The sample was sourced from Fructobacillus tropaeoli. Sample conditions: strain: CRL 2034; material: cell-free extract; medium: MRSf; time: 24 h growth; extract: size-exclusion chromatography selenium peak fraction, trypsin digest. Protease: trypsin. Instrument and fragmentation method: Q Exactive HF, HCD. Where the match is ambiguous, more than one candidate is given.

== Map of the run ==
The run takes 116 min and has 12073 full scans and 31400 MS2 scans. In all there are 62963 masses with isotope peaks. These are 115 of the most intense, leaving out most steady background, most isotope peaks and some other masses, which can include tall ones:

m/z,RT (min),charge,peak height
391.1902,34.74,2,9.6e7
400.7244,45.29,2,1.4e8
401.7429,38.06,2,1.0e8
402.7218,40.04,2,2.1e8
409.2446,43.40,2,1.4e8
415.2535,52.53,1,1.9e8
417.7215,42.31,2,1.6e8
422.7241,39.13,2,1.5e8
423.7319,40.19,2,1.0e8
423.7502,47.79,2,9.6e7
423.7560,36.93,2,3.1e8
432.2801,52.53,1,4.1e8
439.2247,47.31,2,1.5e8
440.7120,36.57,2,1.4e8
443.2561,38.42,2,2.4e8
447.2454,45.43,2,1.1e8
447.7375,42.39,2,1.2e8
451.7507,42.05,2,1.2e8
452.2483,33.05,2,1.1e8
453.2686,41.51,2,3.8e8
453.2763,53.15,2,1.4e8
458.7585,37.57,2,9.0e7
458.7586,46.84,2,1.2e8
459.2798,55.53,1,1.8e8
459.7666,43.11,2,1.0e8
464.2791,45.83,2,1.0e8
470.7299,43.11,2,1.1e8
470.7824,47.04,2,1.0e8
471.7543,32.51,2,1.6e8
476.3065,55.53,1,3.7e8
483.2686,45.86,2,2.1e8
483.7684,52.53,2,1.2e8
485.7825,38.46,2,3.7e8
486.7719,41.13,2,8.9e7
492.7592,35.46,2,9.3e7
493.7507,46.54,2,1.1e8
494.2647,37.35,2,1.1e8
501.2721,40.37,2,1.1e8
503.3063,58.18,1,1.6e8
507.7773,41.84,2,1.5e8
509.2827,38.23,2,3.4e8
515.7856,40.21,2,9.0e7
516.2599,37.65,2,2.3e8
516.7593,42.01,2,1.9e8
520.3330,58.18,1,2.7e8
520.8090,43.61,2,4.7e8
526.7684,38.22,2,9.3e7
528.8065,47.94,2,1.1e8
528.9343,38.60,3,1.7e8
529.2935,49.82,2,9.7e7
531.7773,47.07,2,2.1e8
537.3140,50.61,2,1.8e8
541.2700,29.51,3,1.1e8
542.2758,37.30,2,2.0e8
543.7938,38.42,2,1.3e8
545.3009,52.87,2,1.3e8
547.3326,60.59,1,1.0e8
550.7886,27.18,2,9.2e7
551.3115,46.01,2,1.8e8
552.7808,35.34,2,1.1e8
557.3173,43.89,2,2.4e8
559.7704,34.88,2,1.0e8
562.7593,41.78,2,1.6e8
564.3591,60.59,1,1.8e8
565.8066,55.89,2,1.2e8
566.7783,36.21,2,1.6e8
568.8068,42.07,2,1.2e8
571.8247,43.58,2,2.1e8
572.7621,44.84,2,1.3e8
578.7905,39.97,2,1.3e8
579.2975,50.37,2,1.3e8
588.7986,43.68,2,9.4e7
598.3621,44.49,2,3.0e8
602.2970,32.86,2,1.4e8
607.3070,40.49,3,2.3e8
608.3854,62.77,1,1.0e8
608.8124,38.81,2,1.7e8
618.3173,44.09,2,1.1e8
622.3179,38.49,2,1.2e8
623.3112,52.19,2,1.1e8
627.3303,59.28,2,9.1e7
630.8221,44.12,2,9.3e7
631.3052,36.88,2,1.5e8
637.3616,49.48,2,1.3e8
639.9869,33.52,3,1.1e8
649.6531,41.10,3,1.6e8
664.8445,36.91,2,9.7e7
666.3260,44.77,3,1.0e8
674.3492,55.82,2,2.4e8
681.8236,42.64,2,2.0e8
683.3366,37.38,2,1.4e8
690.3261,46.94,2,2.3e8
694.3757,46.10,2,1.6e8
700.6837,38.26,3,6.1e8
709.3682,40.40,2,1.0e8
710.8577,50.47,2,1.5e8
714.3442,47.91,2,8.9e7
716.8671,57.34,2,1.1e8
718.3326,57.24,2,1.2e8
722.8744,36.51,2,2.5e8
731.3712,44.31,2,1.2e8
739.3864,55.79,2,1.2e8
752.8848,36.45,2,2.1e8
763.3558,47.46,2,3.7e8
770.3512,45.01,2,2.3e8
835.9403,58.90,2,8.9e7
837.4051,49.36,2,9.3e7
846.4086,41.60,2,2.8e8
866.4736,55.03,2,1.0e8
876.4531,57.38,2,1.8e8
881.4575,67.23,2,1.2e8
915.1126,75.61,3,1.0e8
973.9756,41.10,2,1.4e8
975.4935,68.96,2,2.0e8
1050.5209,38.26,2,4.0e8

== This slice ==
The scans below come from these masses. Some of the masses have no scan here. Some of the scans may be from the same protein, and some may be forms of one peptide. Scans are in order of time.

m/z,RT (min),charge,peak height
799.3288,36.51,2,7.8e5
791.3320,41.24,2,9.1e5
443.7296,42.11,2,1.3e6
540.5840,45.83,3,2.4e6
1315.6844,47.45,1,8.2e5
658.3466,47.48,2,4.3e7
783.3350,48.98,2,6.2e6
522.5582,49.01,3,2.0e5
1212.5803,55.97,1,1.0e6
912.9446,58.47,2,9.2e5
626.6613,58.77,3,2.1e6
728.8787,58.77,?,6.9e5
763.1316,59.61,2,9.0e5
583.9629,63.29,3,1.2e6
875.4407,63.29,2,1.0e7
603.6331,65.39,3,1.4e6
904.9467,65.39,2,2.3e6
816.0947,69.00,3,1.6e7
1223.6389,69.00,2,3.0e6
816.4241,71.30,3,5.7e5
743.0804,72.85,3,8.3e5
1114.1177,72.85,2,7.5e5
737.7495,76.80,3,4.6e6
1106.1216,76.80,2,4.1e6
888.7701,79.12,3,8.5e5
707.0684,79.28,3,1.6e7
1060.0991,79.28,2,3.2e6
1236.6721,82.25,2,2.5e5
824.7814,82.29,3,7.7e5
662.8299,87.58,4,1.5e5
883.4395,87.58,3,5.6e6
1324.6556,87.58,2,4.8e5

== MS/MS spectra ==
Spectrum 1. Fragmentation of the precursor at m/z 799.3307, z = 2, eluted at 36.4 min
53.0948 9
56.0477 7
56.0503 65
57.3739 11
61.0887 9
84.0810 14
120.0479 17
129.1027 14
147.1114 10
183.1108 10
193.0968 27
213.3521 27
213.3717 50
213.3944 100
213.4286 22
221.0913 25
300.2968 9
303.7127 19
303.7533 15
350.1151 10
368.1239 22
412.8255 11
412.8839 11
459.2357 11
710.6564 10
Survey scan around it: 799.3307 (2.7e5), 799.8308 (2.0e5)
Proposed peptides:
- GYM(ox)SQYM(ox)VTDNEK 90%
Source protein: Chaperonin GroEL (groEL, A0A3F3GZF0)
Peak identities:
a2: 193.10
b2: 221.09
b3: 368.12
K-NH3 immonium: 84.08
y1-H2O: 129.10
y1: 147.11
b3-H2O: 350.12

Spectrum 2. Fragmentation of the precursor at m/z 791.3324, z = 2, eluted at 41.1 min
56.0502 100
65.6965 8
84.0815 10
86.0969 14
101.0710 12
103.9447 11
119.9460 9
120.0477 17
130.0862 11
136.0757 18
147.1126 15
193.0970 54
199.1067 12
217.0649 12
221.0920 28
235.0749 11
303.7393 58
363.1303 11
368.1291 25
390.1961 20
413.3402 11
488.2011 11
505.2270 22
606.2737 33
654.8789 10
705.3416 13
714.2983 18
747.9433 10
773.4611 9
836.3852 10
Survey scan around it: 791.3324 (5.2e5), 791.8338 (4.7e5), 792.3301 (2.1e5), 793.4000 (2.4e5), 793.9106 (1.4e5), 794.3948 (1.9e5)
Against scan 1, the neutral mass is about 16.00 Da lighter. The peaks in common include that scan's b2, b3 and y1.
Proposed peptides:
- GYM(ox)SQYMVTDNEK 98%
Source protein: Chaperonin GroEL (groEL, A0A3F3GZF0)
Peak identities:
a2: 193.10
y5: 606.27
b2: 221.09
b3: 368.13
y4: 505.23
y3: 390.20
Y immonium: 136.08
y1: 147.11
y6: 705.34
Q immonium: 101.07
internal M(ox)S-H2O: 217.06
internal M(ox)S: 235.07
y4-NH3: 488.20
y1-NH3: 130.09
y7: 836.39
K-NH3 immonium: 84.08

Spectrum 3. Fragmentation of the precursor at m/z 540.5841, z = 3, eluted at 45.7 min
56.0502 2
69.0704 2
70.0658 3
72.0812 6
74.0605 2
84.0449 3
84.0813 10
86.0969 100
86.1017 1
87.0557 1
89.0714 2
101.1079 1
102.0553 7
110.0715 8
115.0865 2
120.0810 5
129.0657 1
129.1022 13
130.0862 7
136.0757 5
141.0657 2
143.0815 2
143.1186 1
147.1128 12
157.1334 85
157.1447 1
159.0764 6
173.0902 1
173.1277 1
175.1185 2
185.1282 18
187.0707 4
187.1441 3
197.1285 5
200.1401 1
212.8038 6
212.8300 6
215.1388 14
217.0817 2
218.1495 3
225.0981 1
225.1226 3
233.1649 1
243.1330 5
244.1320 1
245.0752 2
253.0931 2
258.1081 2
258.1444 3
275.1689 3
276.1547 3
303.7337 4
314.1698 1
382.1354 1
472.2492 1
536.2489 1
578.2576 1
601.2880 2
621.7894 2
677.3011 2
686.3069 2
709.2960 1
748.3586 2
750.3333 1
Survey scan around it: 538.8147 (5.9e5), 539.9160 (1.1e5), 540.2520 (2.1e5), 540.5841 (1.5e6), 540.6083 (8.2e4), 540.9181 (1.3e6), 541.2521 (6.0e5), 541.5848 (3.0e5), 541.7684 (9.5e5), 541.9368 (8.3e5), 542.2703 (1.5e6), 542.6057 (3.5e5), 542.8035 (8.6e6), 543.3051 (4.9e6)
Proposed peptides:
- AIELEDHFENM(ox)GAK 90%
Source protein: Chaperonin GroEL (groEL, A0A3F3GZF0)
Peak identities:
L/I immonium: 86.10
a2: 157.13
b2: 185.13
internal IE-CO: 215.14
y1-H2O: 129.10
y1: 147.11
K-NH3 immonium: 84.08
H immonium: 110.07
y1-NH3: 130.09
E immonium: 102.06
internal IE: 243.13
F immonium: 120.08
E-H2O immonium: 84.04
y3-NH3: 258.14
internal IE-H2O: 225.12
y3: 275.17
y2: 218.15
y1²⁺: 74.06
internal ED-CO: 217.08
internal DH: 253.09
y7-CH4SO: 748.36
internal ED: 245.08
N immonium: 87.06
b3: 314.17
internal DH-CO: 225.10
internal EDH: 382.14
K immonium: 101.11
y5-CH4SO: 472.25
y5: 536.25
internal GA: 129.07
y2-H2O: 200.14

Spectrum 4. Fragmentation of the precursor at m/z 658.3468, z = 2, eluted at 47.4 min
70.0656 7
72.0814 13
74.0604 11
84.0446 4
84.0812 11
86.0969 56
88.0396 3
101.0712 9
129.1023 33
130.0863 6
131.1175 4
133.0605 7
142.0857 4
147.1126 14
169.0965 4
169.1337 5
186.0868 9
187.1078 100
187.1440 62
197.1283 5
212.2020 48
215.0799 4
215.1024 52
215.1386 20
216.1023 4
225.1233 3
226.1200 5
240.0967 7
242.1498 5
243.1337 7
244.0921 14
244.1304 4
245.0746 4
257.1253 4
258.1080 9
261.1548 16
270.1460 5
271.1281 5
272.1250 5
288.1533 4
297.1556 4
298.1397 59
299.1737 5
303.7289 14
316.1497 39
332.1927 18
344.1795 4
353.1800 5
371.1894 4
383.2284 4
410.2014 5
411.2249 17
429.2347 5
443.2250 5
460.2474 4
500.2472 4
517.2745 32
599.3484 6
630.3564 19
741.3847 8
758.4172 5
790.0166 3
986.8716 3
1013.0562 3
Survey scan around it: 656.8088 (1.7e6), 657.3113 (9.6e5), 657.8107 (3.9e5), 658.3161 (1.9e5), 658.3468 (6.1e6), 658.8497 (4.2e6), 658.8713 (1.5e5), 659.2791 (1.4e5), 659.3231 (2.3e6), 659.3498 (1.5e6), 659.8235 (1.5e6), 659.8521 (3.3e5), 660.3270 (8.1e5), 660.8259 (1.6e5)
Proposed peptides:
- DVTIEQLGQANK 99%
Source protein: Chaperonin GroEL (groEL, A0A3F3GZF0)
Peak identities:
a2: 187.11
internal TI-CO: 187.14
b3-H2O: 298.14
L/I immonium: 86.10
b2: 215.10
b3: 316.15
y1-H2O: 129.10
y5: 517.27
internal TI: 215.14
y6: 630.36
y3: 332.19
b4-H2O: 411.22
y2: 261.15
y1: 147.11
V immonium: 72.08
K-NH3 immonium: 84.08
T immonium: 74.06
internal EQ: 258.11
Q immonium: 101.07
internal GQ: 186.09
y7-NH3: 741.38
internal IE: 243.13
internal EQ-H2O: 240.10
y1-NH3: 130.09
y4-NH3: 443.23
b4: 429.23
internal TI-H2O: 197.13
internal QLG: 299.17
internal IEQ-H2O: 353.18
internal QL: 242.15
y7: 758.42
a3: 288.15
y2-NH3: 244.13
internal IEQ: 371.19
y5-NH3: 500.25
internal TIE: 344.18
internal GQA: 257.13
y4: 460.25
E-H2O immonium: 84.04
a1: 88.04
internal IE-H2O: 225.12

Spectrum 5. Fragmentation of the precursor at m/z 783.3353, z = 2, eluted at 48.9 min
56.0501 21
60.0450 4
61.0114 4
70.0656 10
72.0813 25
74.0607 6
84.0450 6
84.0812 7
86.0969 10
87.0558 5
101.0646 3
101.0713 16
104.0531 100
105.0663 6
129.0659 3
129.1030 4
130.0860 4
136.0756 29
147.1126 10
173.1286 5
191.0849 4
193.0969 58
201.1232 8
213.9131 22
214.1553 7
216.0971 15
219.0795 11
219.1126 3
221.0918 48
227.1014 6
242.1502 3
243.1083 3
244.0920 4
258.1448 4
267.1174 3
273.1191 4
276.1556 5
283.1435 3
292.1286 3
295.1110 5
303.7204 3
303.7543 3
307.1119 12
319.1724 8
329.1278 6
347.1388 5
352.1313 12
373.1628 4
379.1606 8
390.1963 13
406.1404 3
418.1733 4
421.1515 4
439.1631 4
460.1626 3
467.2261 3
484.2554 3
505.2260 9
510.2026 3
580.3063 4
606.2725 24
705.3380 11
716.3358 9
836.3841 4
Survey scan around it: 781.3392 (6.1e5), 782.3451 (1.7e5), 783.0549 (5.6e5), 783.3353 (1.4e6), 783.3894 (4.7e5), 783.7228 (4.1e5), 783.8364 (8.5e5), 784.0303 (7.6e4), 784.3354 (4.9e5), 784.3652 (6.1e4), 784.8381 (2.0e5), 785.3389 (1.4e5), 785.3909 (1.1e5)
Relative to scan 2, the neutral mass is about 15.99 Da lighter. Recurring here: that scan's b2, y1, y3, y4, y5, y6 and y7. Moved by the same mass: that scan's b3 to 352.13.
Proposed peptides:
- GYMSQYMVTDNEK 99%
Source protein: Chaperonin GroEL (groEL, A0A3F3GZF0)
Peak identities:
M immonium: 104.05
a2: 193.10
b2: 221.09
Y immonium: 136.08
V immonium: 72.08
y5: 606.27
Q immonium: 101.07
internal SQ: 216.10
y3: 390.20
b3: 352.13
y6: 705.34
internal MS: 219.08
y1: 147.11
y4: 505.23
internal VT: 201.12
internal SQY: 379.16
K-NH3 immonium: 84.08
T immonium: 74.06
E-H2O immonium: 84.05
internal MSQ-H2O: 329.13
internal VT-CO: 173.13
internal MSQ: 347.14
N immonium: 87.06
y2: 276.16
internal YM: 295.11
y1-H2O: 129.10
y2-H2O: 258.14
internal NE: 244.09
internal MS-CO: 191.08
y1-NH3: 130.09
b4: 439.16
y7: 836.38
S immonium: 60.05
b4-H2O: 421.15
internal QY: 292.13
internal YM-CO: 267.12
internal YMSQ: 510.20

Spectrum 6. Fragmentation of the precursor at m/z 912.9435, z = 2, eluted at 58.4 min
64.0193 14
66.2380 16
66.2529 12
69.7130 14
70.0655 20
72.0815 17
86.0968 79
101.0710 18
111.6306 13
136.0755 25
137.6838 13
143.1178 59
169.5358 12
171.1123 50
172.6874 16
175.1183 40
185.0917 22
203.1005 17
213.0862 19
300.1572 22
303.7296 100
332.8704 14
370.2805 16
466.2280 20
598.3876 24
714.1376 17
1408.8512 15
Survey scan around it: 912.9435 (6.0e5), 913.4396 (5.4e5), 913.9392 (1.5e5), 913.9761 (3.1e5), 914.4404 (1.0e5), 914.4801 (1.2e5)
Proposed peptides:
- GIETTLNVVEGM(ox)QFDR 60%
Source protein: Chaperonin GroEL (groEL, A0A3F3GZF0), if the peptide is right
Peak identities:
L/I immonium: 86.10
a2: 143.12
b2: 171.11
y1: 175.12
b3: 300.16
Q immonium: 101.07
V immonium: 72.08

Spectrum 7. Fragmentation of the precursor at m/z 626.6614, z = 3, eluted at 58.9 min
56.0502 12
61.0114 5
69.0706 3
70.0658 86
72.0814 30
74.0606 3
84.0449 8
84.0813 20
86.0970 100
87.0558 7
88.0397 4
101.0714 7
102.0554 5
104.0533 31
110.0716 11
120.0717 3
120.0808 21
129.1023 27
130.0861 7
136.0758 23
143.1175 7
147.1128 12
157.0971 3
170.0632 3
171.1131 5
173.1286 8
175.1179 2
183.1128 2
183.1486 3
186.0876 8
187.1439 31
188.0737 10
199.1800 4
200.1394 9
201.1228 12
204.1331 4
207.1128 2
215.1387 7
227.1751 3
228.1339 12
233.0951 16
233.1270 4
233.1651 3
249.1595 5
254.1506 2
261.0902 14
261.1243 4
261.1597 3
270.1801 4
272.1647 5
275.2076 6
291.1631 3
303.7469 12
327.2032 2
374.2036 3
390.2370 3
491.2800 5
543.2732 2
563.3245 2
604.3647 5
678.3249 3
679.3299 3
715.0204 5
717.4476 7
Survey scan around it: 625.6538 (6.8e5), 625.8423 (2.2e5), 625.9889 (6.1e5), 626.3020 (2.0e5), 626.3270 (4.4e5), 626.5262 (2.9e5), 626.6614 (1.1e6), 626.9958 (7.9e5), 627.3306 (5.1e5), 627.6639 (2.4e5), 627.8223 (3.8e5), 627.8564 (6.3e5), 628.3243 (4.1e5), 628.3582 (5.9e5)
Proposed peptides:
- MEANLDNPYILITDKK 90%
Source protein: Chaperonin GroEL (groEL, A0A3F3GZF0)
Peak identities:
L/I immonium: 86.10
P immonium: 70.07
internal IT-CO: 187.14
M immonium: 104.05
y1-H2O: 129.10
Y immonium: 136.08
K-NH3 immonium: 84.08
a2: 233.10
b2: 261.09
internal NL: 228.13
y1: 147.11
internal NL-CO: 200.14
E-H2O immonium: 84.04
internal AN: 186.09
y1-NH3: 130.09
internal IT: 215.14
N immonium: 87.06
y6: 717.45
y2: 275.21
y4: 491.28
E immonium: 102.06
y5: 604.36
internal PY: 261.12
internal IL-CO: 199.18
D immonium: 88.04
internal PY-CO: 233.13
y3: 390.24
y1²⁺: 74.06
internal IL: 227.18

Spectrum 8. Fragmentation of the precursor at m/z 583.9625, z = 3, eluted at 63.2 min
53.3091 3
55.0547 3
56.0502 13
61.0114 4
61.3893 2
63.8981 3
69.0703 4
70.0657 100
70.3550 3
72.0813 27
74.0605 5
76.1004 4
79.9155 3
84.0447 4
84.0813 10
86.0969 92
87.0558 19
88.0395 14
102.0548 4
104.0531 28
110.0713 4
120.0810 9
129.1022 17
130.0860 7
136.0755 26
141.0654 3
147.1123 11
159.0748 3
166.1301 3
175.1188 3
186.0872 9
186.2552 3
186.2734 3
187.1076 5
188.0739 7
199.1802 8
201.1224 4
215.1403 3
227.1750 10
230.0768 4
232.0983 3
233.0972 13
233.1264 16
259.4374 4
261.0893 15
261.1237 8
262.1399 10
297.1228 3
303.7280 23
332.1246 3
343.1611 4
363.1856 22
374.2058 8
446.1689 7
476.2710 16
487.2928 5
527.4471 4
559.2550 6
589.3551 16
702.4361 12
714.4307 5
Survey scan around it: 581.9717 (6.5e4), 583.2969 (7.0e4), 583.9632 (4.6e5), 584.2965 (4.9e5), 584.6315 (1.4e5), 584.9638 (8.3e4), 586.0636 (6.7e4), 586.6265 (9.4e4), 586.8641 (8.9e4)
Against scan 7, the neutral mass is about 128.10 Da lighter. Recurring here: scan 7's b2, y1 and y1²⁺. Moved by the same mass: that scan's y3 to 262.14 (y2 here), y4 to 363.19 (y3 here), y5 to 476.27 (y4 here), y6 to 589.36 (y5 here).
Proposed peptides:
- MEANLDNPYILITDK 99%
Source protein: Chaperonin GroEL (groEL, A0A3F3GZF0)
Peak identities:
P immonium: 70.07
L/I immonium: 86.10
M immonium: 104.05
Y immonium: 136.08
y3: 363.19
N immonium: 87.06
y1-H2O: 129.10
y5: 589.36
y4: 476.27
internal PY-CO: 233.13
b2: 261.09
D immonium: 88.04
a2: 233.10
y6: 702.44
y1: 147.11
K-NH3 immonium: 84.08
internal IL: 227.18
y2: 262.14
internal AN: 186.09
internal IL-CO: 199.18
internal PYI: 374.21
internal PY: 261.12
y1-NH3: 130.09
b4: 446.17
b5: 559.26
internal PYIL: 487.29
y1²⁺: 74.06
E immonium: 102.05
internal DN: 230.08
E-H2O immonium: 84.04
internal NLD: 343.16
b3: 332.12
internal IT: 215.14

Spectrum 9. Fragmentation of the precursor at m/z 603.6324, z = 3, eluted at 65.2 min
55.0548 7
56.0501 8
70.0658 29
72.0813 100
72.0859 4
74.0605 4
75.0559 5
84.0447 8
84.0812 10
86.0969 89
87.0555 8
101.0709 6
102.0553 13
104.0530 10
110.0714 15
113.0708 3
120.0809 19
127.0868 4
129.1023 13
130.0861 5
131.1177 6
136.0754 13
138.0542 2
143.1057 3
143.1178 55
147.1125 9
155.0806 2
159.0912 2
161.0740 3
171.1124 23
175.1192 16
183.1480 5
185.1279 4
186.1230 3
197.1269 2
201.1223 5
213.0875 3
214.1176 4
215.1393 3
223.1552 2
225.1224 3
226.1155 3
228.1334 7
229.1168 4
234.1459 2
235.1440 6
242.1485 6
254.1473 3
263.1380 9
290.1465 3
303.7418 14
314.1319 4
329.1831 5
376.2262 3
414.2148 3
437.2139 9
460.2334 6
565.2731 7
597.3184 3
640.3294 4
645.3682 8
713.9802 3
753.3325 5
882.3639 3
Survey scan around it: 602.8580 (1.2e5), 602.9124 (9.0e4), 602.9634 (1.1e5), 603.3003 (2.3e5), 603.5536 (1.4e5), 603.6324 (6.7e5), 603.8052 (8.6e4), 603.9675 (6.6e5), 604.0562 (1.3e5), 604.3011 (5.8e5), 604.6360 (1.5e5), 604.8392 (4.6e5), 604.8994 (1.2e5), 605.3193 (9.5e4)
Proposed peptides:
- GIETTLNVVEGMQFDR 90%
Source protein: Chaperonin GroEL (groEL, A0A3F3GZF0)
Peak identities:
V immonium: 72.08
L/I immonium: 86.10
a2: 143.12
b2: 171.11
F immonium: 120.08
y1: 175.12
E immonium: 102.06
M immonium: 104.05
y3: 437.21
E-H2O immonium: 84.04
N immonium: 87.06
internal LN: 228.13
y4: 565.27
Q immonium: 101.07
y6: 753.33
internal TLN: 329.18
internal VE-CO: 201.12
internal VE: 229.12
T immonium: 74.06
internal NV: 214.12
b6-H2O: 597.32
y7: 882.36
internal TL: 215.14
y2: 290.15
internal NV-CO: 186.12
internal TL-H2O: 197.13

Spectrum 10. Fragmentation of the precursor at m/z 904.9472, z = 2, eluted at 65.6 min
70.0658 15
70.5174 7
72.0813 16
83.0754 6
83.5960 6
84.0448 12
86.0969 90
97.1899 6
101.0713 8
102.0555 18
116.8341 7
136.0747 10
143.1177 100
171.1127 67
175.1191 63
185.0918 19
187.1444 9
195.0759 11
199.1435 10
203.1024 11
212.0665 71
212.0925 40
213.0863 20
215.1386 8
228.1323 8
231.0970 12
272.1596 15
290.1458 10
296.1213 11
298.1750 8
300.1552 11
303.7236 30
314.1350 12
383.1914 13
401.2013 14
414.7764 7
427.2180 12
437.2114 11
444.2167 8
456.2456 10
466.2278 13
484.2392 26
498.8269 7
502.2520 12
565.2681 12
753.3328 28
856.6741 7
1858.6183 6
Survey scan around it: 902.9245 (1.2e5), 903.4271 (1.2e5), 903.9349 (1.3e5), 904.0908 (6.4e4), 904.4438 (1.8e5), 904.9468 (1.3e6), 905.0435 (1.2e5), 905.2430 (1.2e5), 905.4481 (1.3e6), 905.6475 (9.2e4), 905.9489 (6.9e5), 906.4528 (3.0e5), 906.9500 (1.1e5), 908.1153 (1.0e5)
Same neutral mass as scan 9, at another charge and at about the same time. Shared peaks include that scan's b2, y1, y2, y3, y4 and y6.
Proposed peptides:
- GIETTLNVVEGMQFDR 99%
Source protein: Chaperonin GroEL (groEL, A0A3F3GZF0)
Peak identities:
a2: 143.12
L/I immonium: 86.10
b2: 171.11
y1: 175.12
y6: 753.33
b5-H2O: 484.24
internal ET-H2O: 213.09
internal TT-H2O: 185.09
E immonium: 102.06
V immonium: 72.08
a3: 272.16
b4: 401.20
b4-H2O: 383.19
internal ET: 231.10
b5: 502.25
E-H2O immonium: 84.04
y4: 565.27
b3: 300.16
internal TT: 203.10
y3: 437.21
internal VV: 199.14
y2: 290.15
internal TL-CO: 187.14
Q immonium: 101.07
internal LN: 228.13
internal TL: 215.14

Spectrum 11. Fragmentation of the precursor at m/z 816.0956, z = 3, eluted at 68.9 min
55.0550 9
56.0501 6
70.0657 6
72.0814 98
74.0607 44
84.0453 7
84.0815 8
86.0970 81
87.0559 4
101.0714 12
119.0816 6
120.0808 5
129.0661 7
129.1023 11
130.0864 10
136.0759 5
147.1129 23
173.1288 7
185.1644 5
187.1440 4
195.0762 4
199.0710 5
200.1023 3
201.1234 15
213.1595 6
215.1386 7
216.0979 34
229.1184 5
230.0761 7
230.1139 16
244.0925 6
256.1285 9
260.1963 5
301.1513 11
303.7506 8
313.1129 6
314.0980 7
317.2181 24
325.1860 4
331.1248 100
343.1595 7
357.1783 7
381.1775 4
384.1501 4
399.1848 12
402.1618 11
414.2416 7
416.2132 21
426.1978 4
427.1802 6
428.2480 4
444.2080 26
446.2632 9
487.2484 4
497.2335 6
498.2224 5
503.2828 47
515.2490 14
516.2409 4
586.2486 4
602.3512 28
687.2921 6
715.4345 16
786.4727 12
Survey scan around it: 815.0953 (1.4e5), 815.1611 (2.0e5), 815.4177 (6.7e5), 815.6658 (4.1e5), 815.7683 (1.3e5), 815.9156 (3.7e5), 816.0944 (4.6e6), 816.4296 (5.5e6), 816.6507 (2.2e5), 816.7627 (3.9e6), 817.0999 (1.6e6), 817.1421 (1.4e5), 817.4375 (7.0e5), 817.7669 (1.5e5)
Proposed peptides:
- TNDIAGDGTTTATVLTQAIVGEGLK 99%
Source protein: Chaperonin GroEL (groEL, A0A3F3GZF0)
Peak identities:
b3: 331.12
V immonium: 72.08
L/I immonium: 86.10
y5: 503.28
y1²⁺: 74.06
b2: 216.10
y6: 602.35
b4: 444.21
y3: 317.22
y1: 147.11
a4: 416.21
internal TQ: 230.11
y7: 715.43
internal TV: 201.12
b5: 515.25
y8: 786.47
Q immonium: 101.07
internal TQA: 301.15
y1-H2O: 129.10
y1-NH3: 130.09
y4: 446.26
K-NH3 immonium: 84.08
internal TV-CO: 173.13
E-H2O immonium: 84.05
internal DIAG: 357.18
internal ND: 230.08
internal LT: 215.14
b3-NH3: 314.10
internal AG: 129.07
internal NDI: 343.16
b5-H2O: 497.23
b4-NH3: 427.18
b7: 687.29
internal AGD: 244.09
b3-H2O: 313.11
internal VL: 213.16
b5-NH3: 498.22
b2-NH3: 199.07
internal DI: 229.12
internal VL-CO: 185.16
y2: 260.20
y4-H2O: 428.25
internal LT-CO: 187.14
b4-H2O: 426.20
a5: 487.25
N immonium: 87.06
internal QA: 200.10

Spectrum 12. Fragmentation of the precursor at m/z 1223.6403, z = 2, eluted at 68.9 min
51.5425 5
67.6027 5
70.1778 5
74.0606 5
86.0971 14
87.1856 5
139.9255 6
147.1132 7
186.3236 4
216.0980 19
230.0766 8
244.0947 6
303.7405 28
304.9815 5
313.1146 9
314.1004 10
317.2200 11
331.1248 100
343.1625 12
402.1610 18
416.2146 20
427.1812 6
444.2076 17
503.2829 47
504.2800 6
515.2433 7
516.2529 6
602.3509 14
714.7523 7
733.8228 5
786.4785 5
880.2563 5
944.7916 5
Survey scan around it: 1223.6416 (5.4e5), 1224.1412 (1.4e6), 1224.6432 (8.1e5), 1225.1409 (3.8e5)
The same neutral mass as scan 11, at another charge and at about the same time. Shared peaks include that scan's b3, b4, b5, y1, y3, y5, y6 and y8.
Proposed peptides:
- TNDIAGDGTTTATVLTQAIVGEGLK 90%
Source protein: Chaperonin GroEL (groEL, A0A3F3GZF0)
Peak identities:
b3: 331.12
y5: 503.28
a4: 416.21
b2: 216.10
b4: 444.21
y6: 602.35
L/I immonium: 86.10
internal NDI: 343.16
y3: 317.22
b3-NH3: 314.10
b3-H2O: 313.11
internal ND: 230.08
y1: 147.11
b5: 515.24
internal AGD: 244.09
b4-NH3: 427.18
a1: 74.06
y8: 786.48

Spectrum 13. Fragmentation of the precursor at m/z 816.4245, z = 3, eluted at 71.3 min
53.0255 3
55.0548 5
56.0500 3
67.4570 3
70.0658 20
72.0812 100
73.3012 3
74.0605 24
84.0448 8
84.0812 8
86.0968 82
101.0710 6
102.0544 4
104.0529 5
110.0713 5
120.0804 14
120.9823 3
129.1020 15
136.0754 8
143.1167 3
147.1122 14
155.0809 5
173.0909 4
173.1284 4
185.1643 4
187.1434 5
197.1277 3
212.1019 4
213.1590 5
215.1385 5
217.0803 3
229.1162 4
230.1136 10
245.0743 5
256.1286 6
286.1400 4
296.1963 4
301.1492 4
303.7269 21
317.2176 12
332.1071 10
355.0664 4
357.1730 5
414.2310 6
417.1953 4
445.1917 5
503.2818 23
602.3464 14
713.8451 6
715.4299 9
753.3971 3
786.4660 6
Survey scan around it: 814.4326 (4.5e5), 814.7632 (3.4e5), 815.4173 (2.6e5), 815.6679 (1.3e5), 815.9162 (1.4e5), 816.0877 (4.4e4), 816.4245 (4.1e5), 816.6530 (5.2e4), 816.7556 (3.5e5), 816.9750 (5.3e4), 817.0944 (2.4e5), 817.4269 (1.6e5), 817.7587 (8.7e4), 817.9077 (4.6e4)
Against scan 12, this peptide measures about 0.99 Da heavier. Recurring here: scan 12's y1, y3, y5, y6 and y8. Moved by the same mass: that scan's b2 to 217.08, b3 to 332.11, b4 to 445.19.
Proposed peptides:
- TN(deam)DIAGDGTTTATVLTQAIVGEGLK 90%
Source protein: Chaperonin GroEL (groEL, A0A3F3GZF0)
Peak identities:
V immonium: 72.08
L/I immonium: 86.10
y1²⁺: 74.06
y5: 503.28
y1-H2O: 129.10
y6: 602.35
y1: 147.11
y3: 317.22
b3: 332.11
internal TQ: 230.11
y7: 715.43
K-NH3 immonium: 84.08
E-H2O immonium: 84.04
y8: 786.47
Q immonium: 101.07
internal LTQA: 414.23
internal LT-CO: 187.14
internal LT: 215.14
internal TA-H2O: 155.08
b4: 445.19
internal VL: 213.16
internal DIAG: 357.17
internal VGE: 286.14
internal VL-CO: 185.16
internal DI: 229.12
a4: 417.20
E immonium: 102.05
internal TQA: 301.15
internal TQ-H2O: 212.10
internal TA: 173.09
internal LT-H2O: 197.13
b2: 217.08

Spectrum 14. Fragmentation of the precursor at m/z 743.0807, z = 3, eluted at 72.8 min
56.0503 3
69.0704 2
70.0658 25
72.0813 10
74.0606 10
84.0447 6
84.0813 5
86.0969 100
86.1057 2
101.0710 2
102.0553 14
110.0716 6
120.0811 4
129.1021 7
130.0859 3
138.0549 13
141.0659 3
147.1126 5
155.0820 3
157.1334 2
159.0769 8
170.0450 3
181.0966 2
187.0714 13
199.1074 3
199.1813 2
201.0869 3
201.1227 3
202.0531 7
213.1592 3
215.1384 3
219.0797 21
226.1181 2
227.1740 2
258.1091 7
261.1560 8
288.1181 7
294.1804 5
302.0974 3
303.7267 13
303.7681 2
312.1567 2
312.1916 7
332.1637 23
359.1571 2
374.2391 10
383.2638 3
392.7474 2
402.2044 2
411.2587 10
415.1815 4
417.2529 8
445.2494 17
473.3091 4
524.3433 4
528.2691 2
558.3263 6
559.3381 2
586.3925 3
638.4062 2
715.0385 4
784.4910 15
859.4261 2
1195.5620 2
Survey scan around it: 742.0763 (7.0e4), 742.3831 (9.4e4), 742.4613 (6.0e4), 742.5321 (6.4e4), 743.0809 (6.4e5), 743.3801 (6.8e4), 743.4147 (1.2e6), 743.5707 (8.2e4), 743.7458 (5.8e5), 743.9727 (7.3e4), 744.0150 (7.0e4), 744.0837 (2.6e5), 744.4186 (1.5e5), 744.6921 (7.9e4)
Proposed peptides:
- AM(ox)LIIADDITGEALPTLVLNK 99%
Source protein: Chaperonin GroEL (groEL, A0A3F3GZF0)
Peak identities:
L/I immonium: 86.10
P immonium: 70.07
b3: 332.16
b2: 219.08
b4: 445.25
y7: 784.49
E immonium: 102.06
internal AD: 187.07
y3: 374.24
internal PTLV: 411.26
y1²⁺: 74.06
V immonium: 72.08
internal TG: 159.08
a4: 417.25
y2: 261.16
internal GEA: 258.11
internal LPT: 312.19
internal TGE: 288.12
y1-H2O: 129.10
b5: 558.33
E-H2O immonium: 84.04
y1: 147.11
K-NH3 immonium: 84.08
internal LPT-H2O: 294.18
internal IADD: 415.18
y4: 473.31
internal PTLVL: 524.34
internal TG-H2O: 141.07
y5: 586.39
b2-CH4SO: 155.08
internal PT: 199.11
internal LV: 213.16
internal IT: 215.14
internal EA: 201.09
internal ADD: 302.10
y1-NH3: 130.09
internal PT-H2O: 181.10
b8: 859.43
internal LI-CO: 199.18
y7²⁺: 392.75
internal LI: 227.17
internal TGEA: 359.16

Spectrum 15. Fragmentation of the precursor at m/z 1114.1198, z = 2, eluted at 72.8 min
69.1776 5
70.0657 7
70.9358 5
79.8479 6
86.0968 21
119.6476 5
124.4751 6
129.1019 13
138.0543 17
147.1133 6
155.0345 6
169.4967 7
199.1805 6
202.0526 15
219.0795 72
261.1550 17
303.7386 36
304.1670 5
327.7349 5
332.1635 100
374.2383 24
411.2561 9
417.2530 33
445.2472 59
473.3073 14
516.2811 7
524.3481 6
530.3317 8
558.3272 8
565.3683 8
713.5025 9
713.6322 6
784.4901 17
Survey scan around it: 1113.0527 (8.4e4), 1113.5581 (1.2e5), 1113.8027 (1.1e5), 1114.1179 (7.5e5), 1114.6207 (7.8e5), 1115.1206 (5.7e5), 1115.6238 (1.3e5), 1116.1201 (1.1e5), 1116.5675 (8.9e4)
The same neutral mass as scan 14, in a different charge state and at about the same time. Shared peaks include that scan's b3, b4, b5, y1, y2, y3, y4 and y7.
Proposed peptides:
- AM(ox)LIIADDITGEALPTLVLNK 90%
Source protein: Chaperonin GroEL (groEL, A0A3F3GZF0)
Peak identities:
b3: 332.16
b2: 219.08
b4: 445.25
a4: 417.25
y3: 374.24
L/I immonium: 86.10
y2: 261.16
y7: 784.49
y4: 473.31
y1-H2O: 129.10
internal PTLV: 411.26
b6-CH4SO: 565.37
b5: 558.33
P immonium: 70.07
y1: 147.11
a3: 304.17

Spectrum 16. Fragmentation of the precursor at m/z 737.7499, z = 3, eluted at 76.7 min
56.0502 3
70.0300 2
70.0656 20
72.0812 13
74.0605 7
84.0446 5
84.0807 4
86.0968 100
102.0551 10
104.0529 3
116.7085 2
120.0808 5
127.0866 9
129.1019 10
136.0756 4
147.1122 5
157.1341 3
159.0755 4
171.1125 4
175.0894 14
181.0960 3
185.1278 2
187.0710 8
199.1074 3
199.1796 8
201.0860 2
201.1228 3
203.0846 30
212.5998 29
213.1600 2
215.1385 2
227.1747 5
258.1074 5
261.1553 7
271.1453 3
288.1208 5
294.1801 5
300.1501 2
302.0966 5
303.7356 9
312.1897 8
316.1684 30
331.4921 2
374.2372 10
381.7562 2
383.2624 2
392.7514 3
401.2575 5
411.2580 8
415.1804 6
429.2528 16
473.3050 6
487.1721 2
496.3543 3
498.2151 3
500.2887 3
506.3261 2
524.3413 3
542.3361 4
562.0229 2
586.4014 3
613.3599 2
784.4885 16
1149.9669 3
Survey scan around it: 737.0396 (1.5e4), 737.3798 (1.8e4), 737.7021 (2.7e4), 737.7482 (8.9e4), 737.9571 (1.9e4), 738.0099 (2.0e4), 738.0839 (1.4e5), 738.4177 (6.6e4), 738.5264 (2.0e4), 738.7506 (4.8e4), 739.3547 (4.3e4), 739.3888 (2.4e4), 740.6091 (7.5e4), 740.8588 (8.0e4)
Against scan 14, this peptide measures about 15.99 Da lighter. The peaks in common include scan 14's y1, y1²⁺, y2, y3, y4, y5, y7 and y7²⁺. Moved by the same mass: that scan's b2 to 203.08, b3 to 316.17, b4 to 429.25, b5 to 542.34.
Proposed peptides:
- AMLIIADDITGEALPTLVLNK 99%
Source protein: Chaperonin GroEL (groEL, A0A3F3GZF0)
Peak identities:
L/I immonium: 86.10
b3: 316.17
b2: 203.08
P immonium: 70.07
y7: 784.49
b4: 429.25
a2: 175.09
V immonium: 72.08
E immonium: 102.06
y3: 374.24
y1-H2O: 129.10
internal AD: 187.07
internal LI-CO: 199.18
internal PTLV: 411.26
internal LPT: 312.19
y2: 261.16
y1²⁺: 74.06
y4: 473.31
internal IADD: 415.18
internal LPT-H2O: 294.18
a4: 401.26
internal LI: 227.17
y1: 147.11
internal TGE: 288.12
E-H2O immonium: 84.04
internal GEA: 258.11
internal ADD: 302.10
internal TG: 159.08
K-NH3 immonium: 84.08
internal PT-CO: 171.11
b5: 542.34
y5: 586.40
internal PTLVL: 524.34
internal PT: 199.11
internal PT-H2O: 181.10
y7²⁺: 392.75
internal IA-CO: 157.13
M immonium: 104.05
internal LV: 213.16
internal IA: 185.13
internal EA: 201.09
internal IT: 215.14

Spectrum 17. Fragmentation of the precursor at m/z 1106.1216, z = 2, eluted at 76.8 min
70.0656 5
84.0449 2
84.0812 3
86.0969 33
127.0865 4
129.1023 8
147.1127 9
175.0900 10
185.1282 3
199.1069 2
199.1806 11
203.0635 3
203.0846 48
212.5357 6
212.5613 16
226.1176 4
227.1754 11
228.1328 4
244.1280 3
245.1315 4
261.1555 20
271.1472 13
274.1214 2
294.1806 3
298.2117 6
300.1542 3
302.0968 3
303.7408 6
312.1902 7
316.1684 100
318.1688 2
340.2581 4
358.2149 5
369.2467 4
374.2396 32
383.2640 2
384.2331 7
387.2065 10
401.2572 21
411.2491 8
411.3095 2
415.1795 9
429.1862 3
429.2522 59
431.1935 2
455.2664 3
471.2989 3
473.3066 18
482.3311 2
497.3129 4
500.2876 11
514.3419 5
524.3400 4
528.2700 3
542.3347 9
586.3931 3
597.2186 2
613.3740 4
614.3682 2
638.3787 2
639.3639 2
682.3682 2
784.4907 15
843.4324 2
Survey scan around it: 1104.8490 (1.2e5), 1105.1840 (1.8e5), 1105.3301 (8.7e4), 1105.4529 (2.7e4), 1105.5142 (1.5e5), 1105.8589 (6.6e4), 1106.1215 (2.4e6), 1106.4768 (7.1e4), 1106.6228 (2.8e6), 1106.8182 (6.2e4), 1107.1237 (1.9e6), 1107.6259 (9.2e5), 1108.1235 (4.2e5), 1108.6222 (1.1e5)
Same neutral mass as scan 16, in a different charge state and at about the same time. Recurring here: scan 16's b4, b5, y1, y2, y3, y4, y5 and y7.
Proposed peptides:
- AMLIIADDITGEALPTLVLNK 99%
Source protein: Chaperonin GroEL (groEL, A0A3F3GZF0)
Peak identities:
b3: 316.17
b4: 429.25
b2: 203.08
L/I immonium: 86.10
y3: 374.24
a4: 401.26
y2: 261.16
y4: 473.31
y7: 784.49
internal LI: 227.18
internal LI-CO: 199.18
a2: 175.09
b5: 542.33
internal IADD: 415.18
y1: 147.11
y1-H2O: 129.10
internal LPT: 312.19
internal IIA: 298.21
internal MLI: 358.21
a5: 514.34
P immonium: 70.07
b6: 613.37
internal ML: 245.13
internal LII: 340.26
internal PTLVL: 524.34
internal LN: 228.13
y2-NH3: 244.13
internal LPT-H2O: 294.18
internal MLII: 471.30
internal IA: 185.13
y5: 586.39
internal ADD: 302.10
K-NH3 immonium: 84.08
internal IAD: 300.15
b8: 843.43
internal PT: 199.11
E-H2O immonium: 84.04

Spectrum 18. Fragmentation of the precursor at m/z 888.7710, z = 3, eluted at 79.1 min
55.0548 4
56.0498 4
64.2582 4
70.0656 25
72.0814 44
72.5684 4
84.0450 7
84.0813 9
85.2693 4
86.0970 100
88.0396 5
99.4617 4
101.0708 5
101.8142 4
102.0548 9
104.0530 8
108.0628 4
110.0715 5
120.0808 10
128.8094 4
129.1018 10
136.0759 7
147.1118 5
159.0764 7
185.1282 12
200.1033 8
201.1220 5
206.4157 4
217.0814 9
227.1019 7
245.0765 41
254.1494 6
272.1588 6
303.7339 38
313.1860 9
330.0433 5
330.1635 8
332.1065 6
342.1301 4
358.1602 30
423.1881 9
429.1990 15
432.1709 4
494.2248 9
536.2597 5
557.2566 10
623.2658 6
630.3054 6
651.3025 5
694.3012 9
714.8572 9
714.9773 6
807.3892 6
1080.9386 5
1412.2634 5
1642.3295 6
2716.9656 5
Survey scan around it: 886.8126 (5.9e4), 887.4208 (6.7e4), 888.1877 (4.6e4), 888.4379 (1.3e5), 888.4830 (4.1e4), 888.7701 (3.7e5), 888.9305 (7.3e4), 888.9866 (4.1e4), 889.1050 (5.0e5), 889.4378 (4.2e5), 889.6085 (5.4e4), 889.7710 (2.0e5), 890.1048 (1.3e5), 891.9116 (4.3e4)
Proposed peptides:
- DEIAQIASISAASDEVGSLIAEAM(ox)EK 90%
Source protein: Chaperonin GroEL (groEL, A0A3F3GZF0)
Peak identities:
L/I immonium: 86.10
V immonium: 72.08
b2: 245.08
b3: 358.16
b4: 429.20
internal IA: 185.13
b5: 557.26
y1-H2O: 129.10
y4: 494.22
K-NH3 immonium: 84.08
a2: 217.08
E immonium: 102.05
y6: 694.30
internal IAQ: 313.19
y3: 423.19
M immonium: 104.05
internal AQ: 200.10
a3: 330.16
internal AS: 159.08
E-H2O immonium: 84.05
y5: 623.27
internal IAS: 272.16
y6-CH4SO: 630.31
internal IAS-H2O: 254.15
y7: 807.39
internal SDE: 332.11
internal SI: 201.12
Q immonium: 101.07
y1: 147.11
a1: 88.04

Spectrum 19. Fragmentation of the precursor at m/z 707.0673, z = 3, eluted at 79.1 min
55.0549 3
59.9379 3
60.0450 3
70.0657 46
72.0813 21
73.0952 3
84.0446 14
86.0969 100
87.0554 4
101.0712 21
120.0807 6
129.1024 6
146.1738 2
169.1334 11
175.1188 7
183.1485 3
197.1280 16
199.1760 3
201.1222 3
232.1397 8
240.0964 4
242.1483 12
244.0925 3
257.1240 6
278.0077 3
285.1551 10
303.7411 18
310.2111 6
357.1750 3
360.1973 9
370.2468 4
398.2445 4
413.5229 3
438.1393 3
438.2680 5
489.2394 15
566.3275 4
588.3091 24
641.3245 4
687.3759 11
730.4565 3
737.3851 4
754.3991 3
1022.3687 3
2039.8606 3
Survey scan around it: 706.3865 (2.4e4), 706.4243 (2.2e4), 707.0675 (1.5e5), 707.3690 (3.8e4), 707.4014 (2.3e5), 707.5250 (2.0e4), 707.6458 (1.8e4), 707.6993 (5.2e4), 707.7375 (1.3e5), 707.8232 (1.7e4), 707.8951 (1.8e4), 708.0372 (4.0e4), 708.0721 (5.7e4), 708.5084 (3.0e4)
Proposed peptides:
- IGNIQDILPVLQQVVEQGR 99%
Source protein: Chaperonin GroEL (groEL, A0A3F3GZF0)
Peak identities:
L/I immonium: 86.10
P immonium: 70.07
y5: 588.31
Q immonium: 101.07
V immonium: 72.08
internal PV: 197.13
y4: 489.24
E-H2O immonium: 84.04
internal IQ: 242.15
internal PV-CO: 169.13
y6: 687.38
b3: 285.16
y3: 360.20
y2: 232.14
y1: 175.12
internal LPV: 310.21
internal QQ: 257.12
internal PVLQ: 438.27
b6: 641.32
b7-NH3: 737.39
N immonium: 87.06
internal PVLQQ: 566.33
b7: 754.40
internal QD: 244.09
internal IQD: 357.18

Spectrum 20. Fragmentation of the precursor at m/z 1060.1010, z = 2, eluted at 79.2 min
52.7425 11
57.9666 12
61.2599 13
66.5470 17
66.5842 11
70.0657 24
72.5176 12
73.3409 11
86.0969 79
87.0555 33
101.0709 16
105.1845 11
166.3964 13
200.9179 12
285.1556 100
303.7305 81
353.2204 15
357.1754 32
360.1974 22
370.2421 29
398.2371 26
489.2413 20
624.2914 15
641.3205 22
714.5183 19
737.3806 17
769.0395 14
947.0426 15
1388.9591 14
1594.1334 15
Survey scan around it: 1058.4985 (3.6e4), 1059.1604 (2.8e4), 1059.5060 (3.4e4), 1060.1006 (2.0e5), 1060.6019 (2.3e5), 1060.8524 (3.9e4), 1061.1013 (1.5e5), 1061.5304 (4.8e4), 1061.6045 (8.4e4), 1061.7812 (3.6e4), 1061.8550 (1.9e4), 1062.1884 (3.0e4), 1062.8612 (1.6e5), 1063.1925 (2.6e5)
Same neutral mass as scan 19, in a different charge state and at about the same time. The peaks in common include scan 19's b3, b6, y3 and y4.
Proposed peptides:
- IGNIQDILPVLQQVVEQGR 90%
Source protein: Chaperonin GroEL (groEL, A0A3F3GZF0)
Peak identities:
b3: 285.16
L/I immonium: 86.10
N immonium: 87.06
internal IQD: 357.18
a4: 370.24
b4: 398.24
P immonium: 70.07
b6: 641.32
y3: 360.20
y4: 489.24
b7-NH3: 737.38
Q immonium: 101.07
b6-NH3: 624.29

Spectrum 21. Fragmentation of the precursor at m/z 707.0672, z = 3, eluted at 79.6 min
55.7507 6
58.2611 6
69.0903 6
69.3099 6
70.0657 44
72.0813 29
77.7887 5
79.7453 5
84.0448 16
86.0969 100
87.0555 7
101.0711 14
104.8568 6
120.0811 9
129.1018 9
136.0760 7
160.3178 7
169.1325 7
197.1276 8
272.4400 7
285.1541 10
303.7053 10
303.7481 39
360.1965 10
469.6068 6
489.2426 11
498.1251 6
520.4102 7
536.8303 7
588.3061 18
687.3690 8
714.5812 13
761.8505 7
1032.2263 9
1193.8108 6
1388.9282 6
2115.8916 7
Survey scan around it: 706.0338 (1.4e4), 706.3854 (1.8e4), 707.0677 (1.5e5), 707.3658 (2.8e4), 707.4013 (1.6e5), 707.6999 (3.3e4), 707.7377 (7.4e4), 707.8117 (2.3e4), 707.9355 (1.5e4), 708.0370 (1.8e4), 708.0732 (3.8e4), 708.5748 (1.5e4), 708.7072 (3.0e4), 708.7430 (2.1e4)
Same precursor as scan 19 and at about the same time. The peaks in common include scan 19's b3, y3, y4, y5 and y6.
Proposed peptides:
- IGNIQDILPVLQQVVEQGR 90%
Source protein: Chaperonin GroEL (groEL, A0A3F3GZF0)
Peak identities:
L/I immonium: 86.10
P immonium: 70.07
V immonium: 72.08
y5: 588.31
E-H2O immonium: 84.04
Q immonium: 101.07
y4: 489.24
b3: 285.15
y3: 360.20
y6: 687.37
internal PV: 197.13
N immonium: 87.06
internal PV-CO: 169.13

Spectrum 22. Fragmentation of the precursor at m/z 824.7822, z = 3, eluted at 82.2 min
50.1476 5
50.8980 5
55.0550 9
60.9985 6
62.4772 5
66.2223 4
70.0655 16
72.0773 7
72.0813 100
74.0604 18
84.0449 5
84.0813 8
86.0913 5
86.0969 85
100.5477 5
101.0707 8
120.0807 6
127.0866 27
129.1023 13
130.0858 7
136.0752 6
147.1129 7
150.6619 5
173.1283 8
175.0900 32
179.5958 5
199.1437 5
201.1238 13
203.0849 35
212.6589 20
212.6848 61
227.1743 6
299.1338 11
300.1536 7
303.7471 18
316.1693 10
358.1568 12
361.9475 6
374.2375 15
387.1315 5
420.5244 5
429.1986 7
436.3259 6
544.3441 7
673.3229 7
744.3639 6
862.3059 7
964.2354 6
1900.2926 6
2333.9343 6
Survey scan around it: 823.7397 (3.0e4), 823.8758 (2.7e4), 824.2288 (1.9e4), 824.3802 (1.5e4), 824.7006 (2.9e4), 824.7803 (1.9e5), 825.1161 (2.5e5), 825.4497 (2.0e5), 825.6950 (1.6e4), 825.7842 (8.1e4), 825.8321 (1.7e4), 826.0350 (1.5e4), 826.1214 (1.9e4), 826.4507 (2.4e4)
Proposed peptides:
- AMLEDIAILTGGTVVTDDLGLNLK 90%
Source protein: Chaperonin GroEL (groEL, A0A3F3GZF0)
Peak identities:
V immonium: 72.08
L/I immonium: 86.10
b2: 203.08
a2: 175.09
y1²⁺: 74.06
y3: 374.24
y1-H2O: 129.10
internal TV: 201.12
b3: 316.17
K-NH3 immonium: 84.08
internal TV-CO: 173.13
y5: 544.34
internal DIA: 300.15
internal EDIA: 429.20
b6: 673.32
y1: 147.11
y1-NH3: 130.09
internal IL: 227.17
b7: 744.36
internal VV: 199.14
E-H2O immonium: 84.04

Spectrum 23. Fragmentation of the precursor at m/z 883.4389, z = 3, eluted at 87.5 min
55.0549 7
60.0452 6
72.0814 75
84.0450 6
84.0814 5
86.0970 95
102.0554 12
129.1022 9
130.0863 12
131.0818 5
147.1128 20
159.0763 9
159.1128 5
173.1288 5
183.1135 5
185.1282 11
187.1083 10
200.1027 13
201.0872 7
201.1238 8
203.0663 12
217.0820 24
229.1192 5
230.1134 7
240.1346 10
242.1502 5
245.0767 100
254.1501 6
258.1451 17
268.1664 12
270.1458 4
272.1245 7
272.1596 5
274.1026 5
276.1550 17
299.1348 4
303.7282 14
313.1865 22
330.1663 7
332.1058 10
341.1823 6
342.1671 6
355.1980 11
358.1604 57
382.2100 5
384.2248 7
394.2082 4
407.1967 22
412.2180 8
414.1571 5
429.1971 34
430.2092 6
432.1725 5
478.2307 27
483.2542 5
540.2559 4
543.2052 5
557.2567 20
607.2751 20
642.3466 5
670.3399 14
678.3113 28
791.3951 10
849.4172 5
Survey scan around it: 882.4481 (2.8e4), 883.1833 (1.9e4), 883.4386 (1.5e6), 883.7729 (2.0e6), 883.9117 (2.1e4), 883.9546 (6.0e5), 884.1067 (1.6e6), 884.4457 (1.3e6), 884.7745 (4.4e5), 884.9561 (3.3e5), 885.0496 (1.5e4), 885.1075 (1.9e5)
Relative to scan 18, the neutral mass is about 16.00 Da lighter. Shared peaks include scan 18's b2, b3, b4, b5 and y1. Moved by the same mass: that scan's y3 to 407.20, y4 to 478.23, y5 to 607.28, y6 to 678.31, y7 to 791.40.
Proposed peptides:
- DEIAQIASISAASDEVGSLIAEAMEK 90%
Source protein: Chaperonin GroEL (groEL, A0A3F3GZF0)
Peak identities:
b2: 245.08
L/I immonium: 86.10
V immonium: 72.08
b3: 358.16
b4: 429.20
y6: 678.31
y4: 478.23
a2: 217.08
internal IAQ: 313.19
y3: 407.20
y1: 147.11
b5: 557.26
y5: 607.28
y2: 276.16
y2-H2O: 258.15
b6: 670.34
internal AQ: 200.10
E immonium: 102.06
y1-NH3: 130.09
internal SD: 203.07
internal IA: 185.13
y7: 791.40
internal SDE: 332.11
internal AS: 159.08
y1-H2O: 129.10
internal SI: 201.12
a3: 330.17
internal SAA: 230.11
internal AEA: 272.12
internal AE: 201.09
internal AQIA: 384.22
E-H2O immonium: 84.05
internal IAS-H2O: 254.15
S immonium: 60.05
internal QI: 242.15
internal AS-CO: 131.08
a6: 642.35
K-NH3 immonium: 84.08
internal ASD: 274.10
internal SI-CO: 173.13
internal EV: 229.12
internal SI-H2O: 183.11
internal IAS: 272.16

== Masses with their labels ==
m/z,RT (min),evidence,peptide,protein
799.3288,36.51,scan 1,GYM(ox)SQYM(ox)VTDNEK,groEL
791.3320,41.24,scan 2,GYM(ox)SQYMVTDNEK,groEL
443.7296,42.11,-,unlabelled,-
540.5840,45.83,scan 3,AIELEDHFENM(ox)GAK,groEL
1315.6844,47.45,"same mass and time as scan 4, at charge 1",DVTIEQLGQANK,groEL
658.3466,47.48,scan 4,DVTIEQLGQANK,groEL
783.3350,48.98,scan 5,GYMSQYMVTDNEK,groEL
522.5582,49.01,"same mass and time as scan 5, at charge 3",GYMSQYMVTDNEK,groEL
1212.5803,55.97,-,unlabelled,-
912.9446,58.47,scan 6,GIETTLNVVEGM(ox)QFDR (uncertain),"groEL, if the peptide is right"
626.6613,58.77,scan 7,MEANLDNPYILITDKK,groEL
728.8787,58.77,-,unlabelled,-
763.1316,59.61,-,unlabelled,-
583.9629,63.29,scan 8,MEANLDNPYILITDK,groEL
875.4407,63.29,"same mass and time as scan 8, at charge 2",MEANLDNPYILITDK,groEL
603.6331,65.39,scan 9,GIETTLNVVEGMQFDR,groEL
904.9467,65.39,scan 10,GIETTLNVVEGMQFDR,groEL
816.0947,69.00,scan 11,TNDIAGDGTTTATVLTQAIVGEGLK,groEL
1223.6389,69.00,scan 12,TNDIAGDGTTTATVLTQAIVGEGLK,groEL
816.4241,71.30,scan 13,TN(deam)DIAGDGTTTATVLTQAIVGEGLK,groEL
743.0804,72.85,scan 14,AM(ox)LIIADDITGEALPTLVLNK,groEL
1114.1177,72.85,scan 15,AM(ox)LIIADDITGEALPTLVLNK,groEL
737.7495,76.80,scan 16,AMLIIADDITGEALPTLVLNK,groEL
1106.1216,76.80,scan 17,AMLIIADDITGEALPTLVLNK,groEL
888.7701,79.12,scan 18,DEIAQIASISAASDEVGSLIAEAM(ox)EK,groEL
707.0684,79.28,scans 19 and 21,IGNIQDILPVLQQVVEQGR,groEL
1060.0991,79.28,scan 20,IGNIQDILPVLQQVVEQGR,groEL
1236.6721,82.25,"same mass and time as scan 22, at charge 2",AMLEDIAILTGGTVVTDDLGLNLK,groEL
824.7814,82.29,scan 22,AMLEDIAILTGGTVVTDDLGLNLK,groEL
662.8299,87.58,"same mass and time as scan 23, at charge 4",DEIAQIASISAASDEVGSLIAEAMEK,groEL
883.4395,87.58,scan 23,DEIAQIASISAASDEVGSLIAEAMEK,groEL
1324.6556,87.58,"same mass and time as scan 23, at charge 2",DEIAQIASISAASDEVGSLIAEAMEK,groEL

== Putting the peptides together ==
- Scans 1, 2, 3, 4, 5, 7, 8, 9, 10, 11, 12, 13, 14, 15, 16, 17, 18, 19, 20, 21, 22 and 23: 11 peptides of Chaperonin GroEL (groEL, A0A3F3GZF0). These scans cover residues 58-71, 80-104, 141-166, 180-264 and 285-320 of its 540 residues. Scan 6 may belong here too.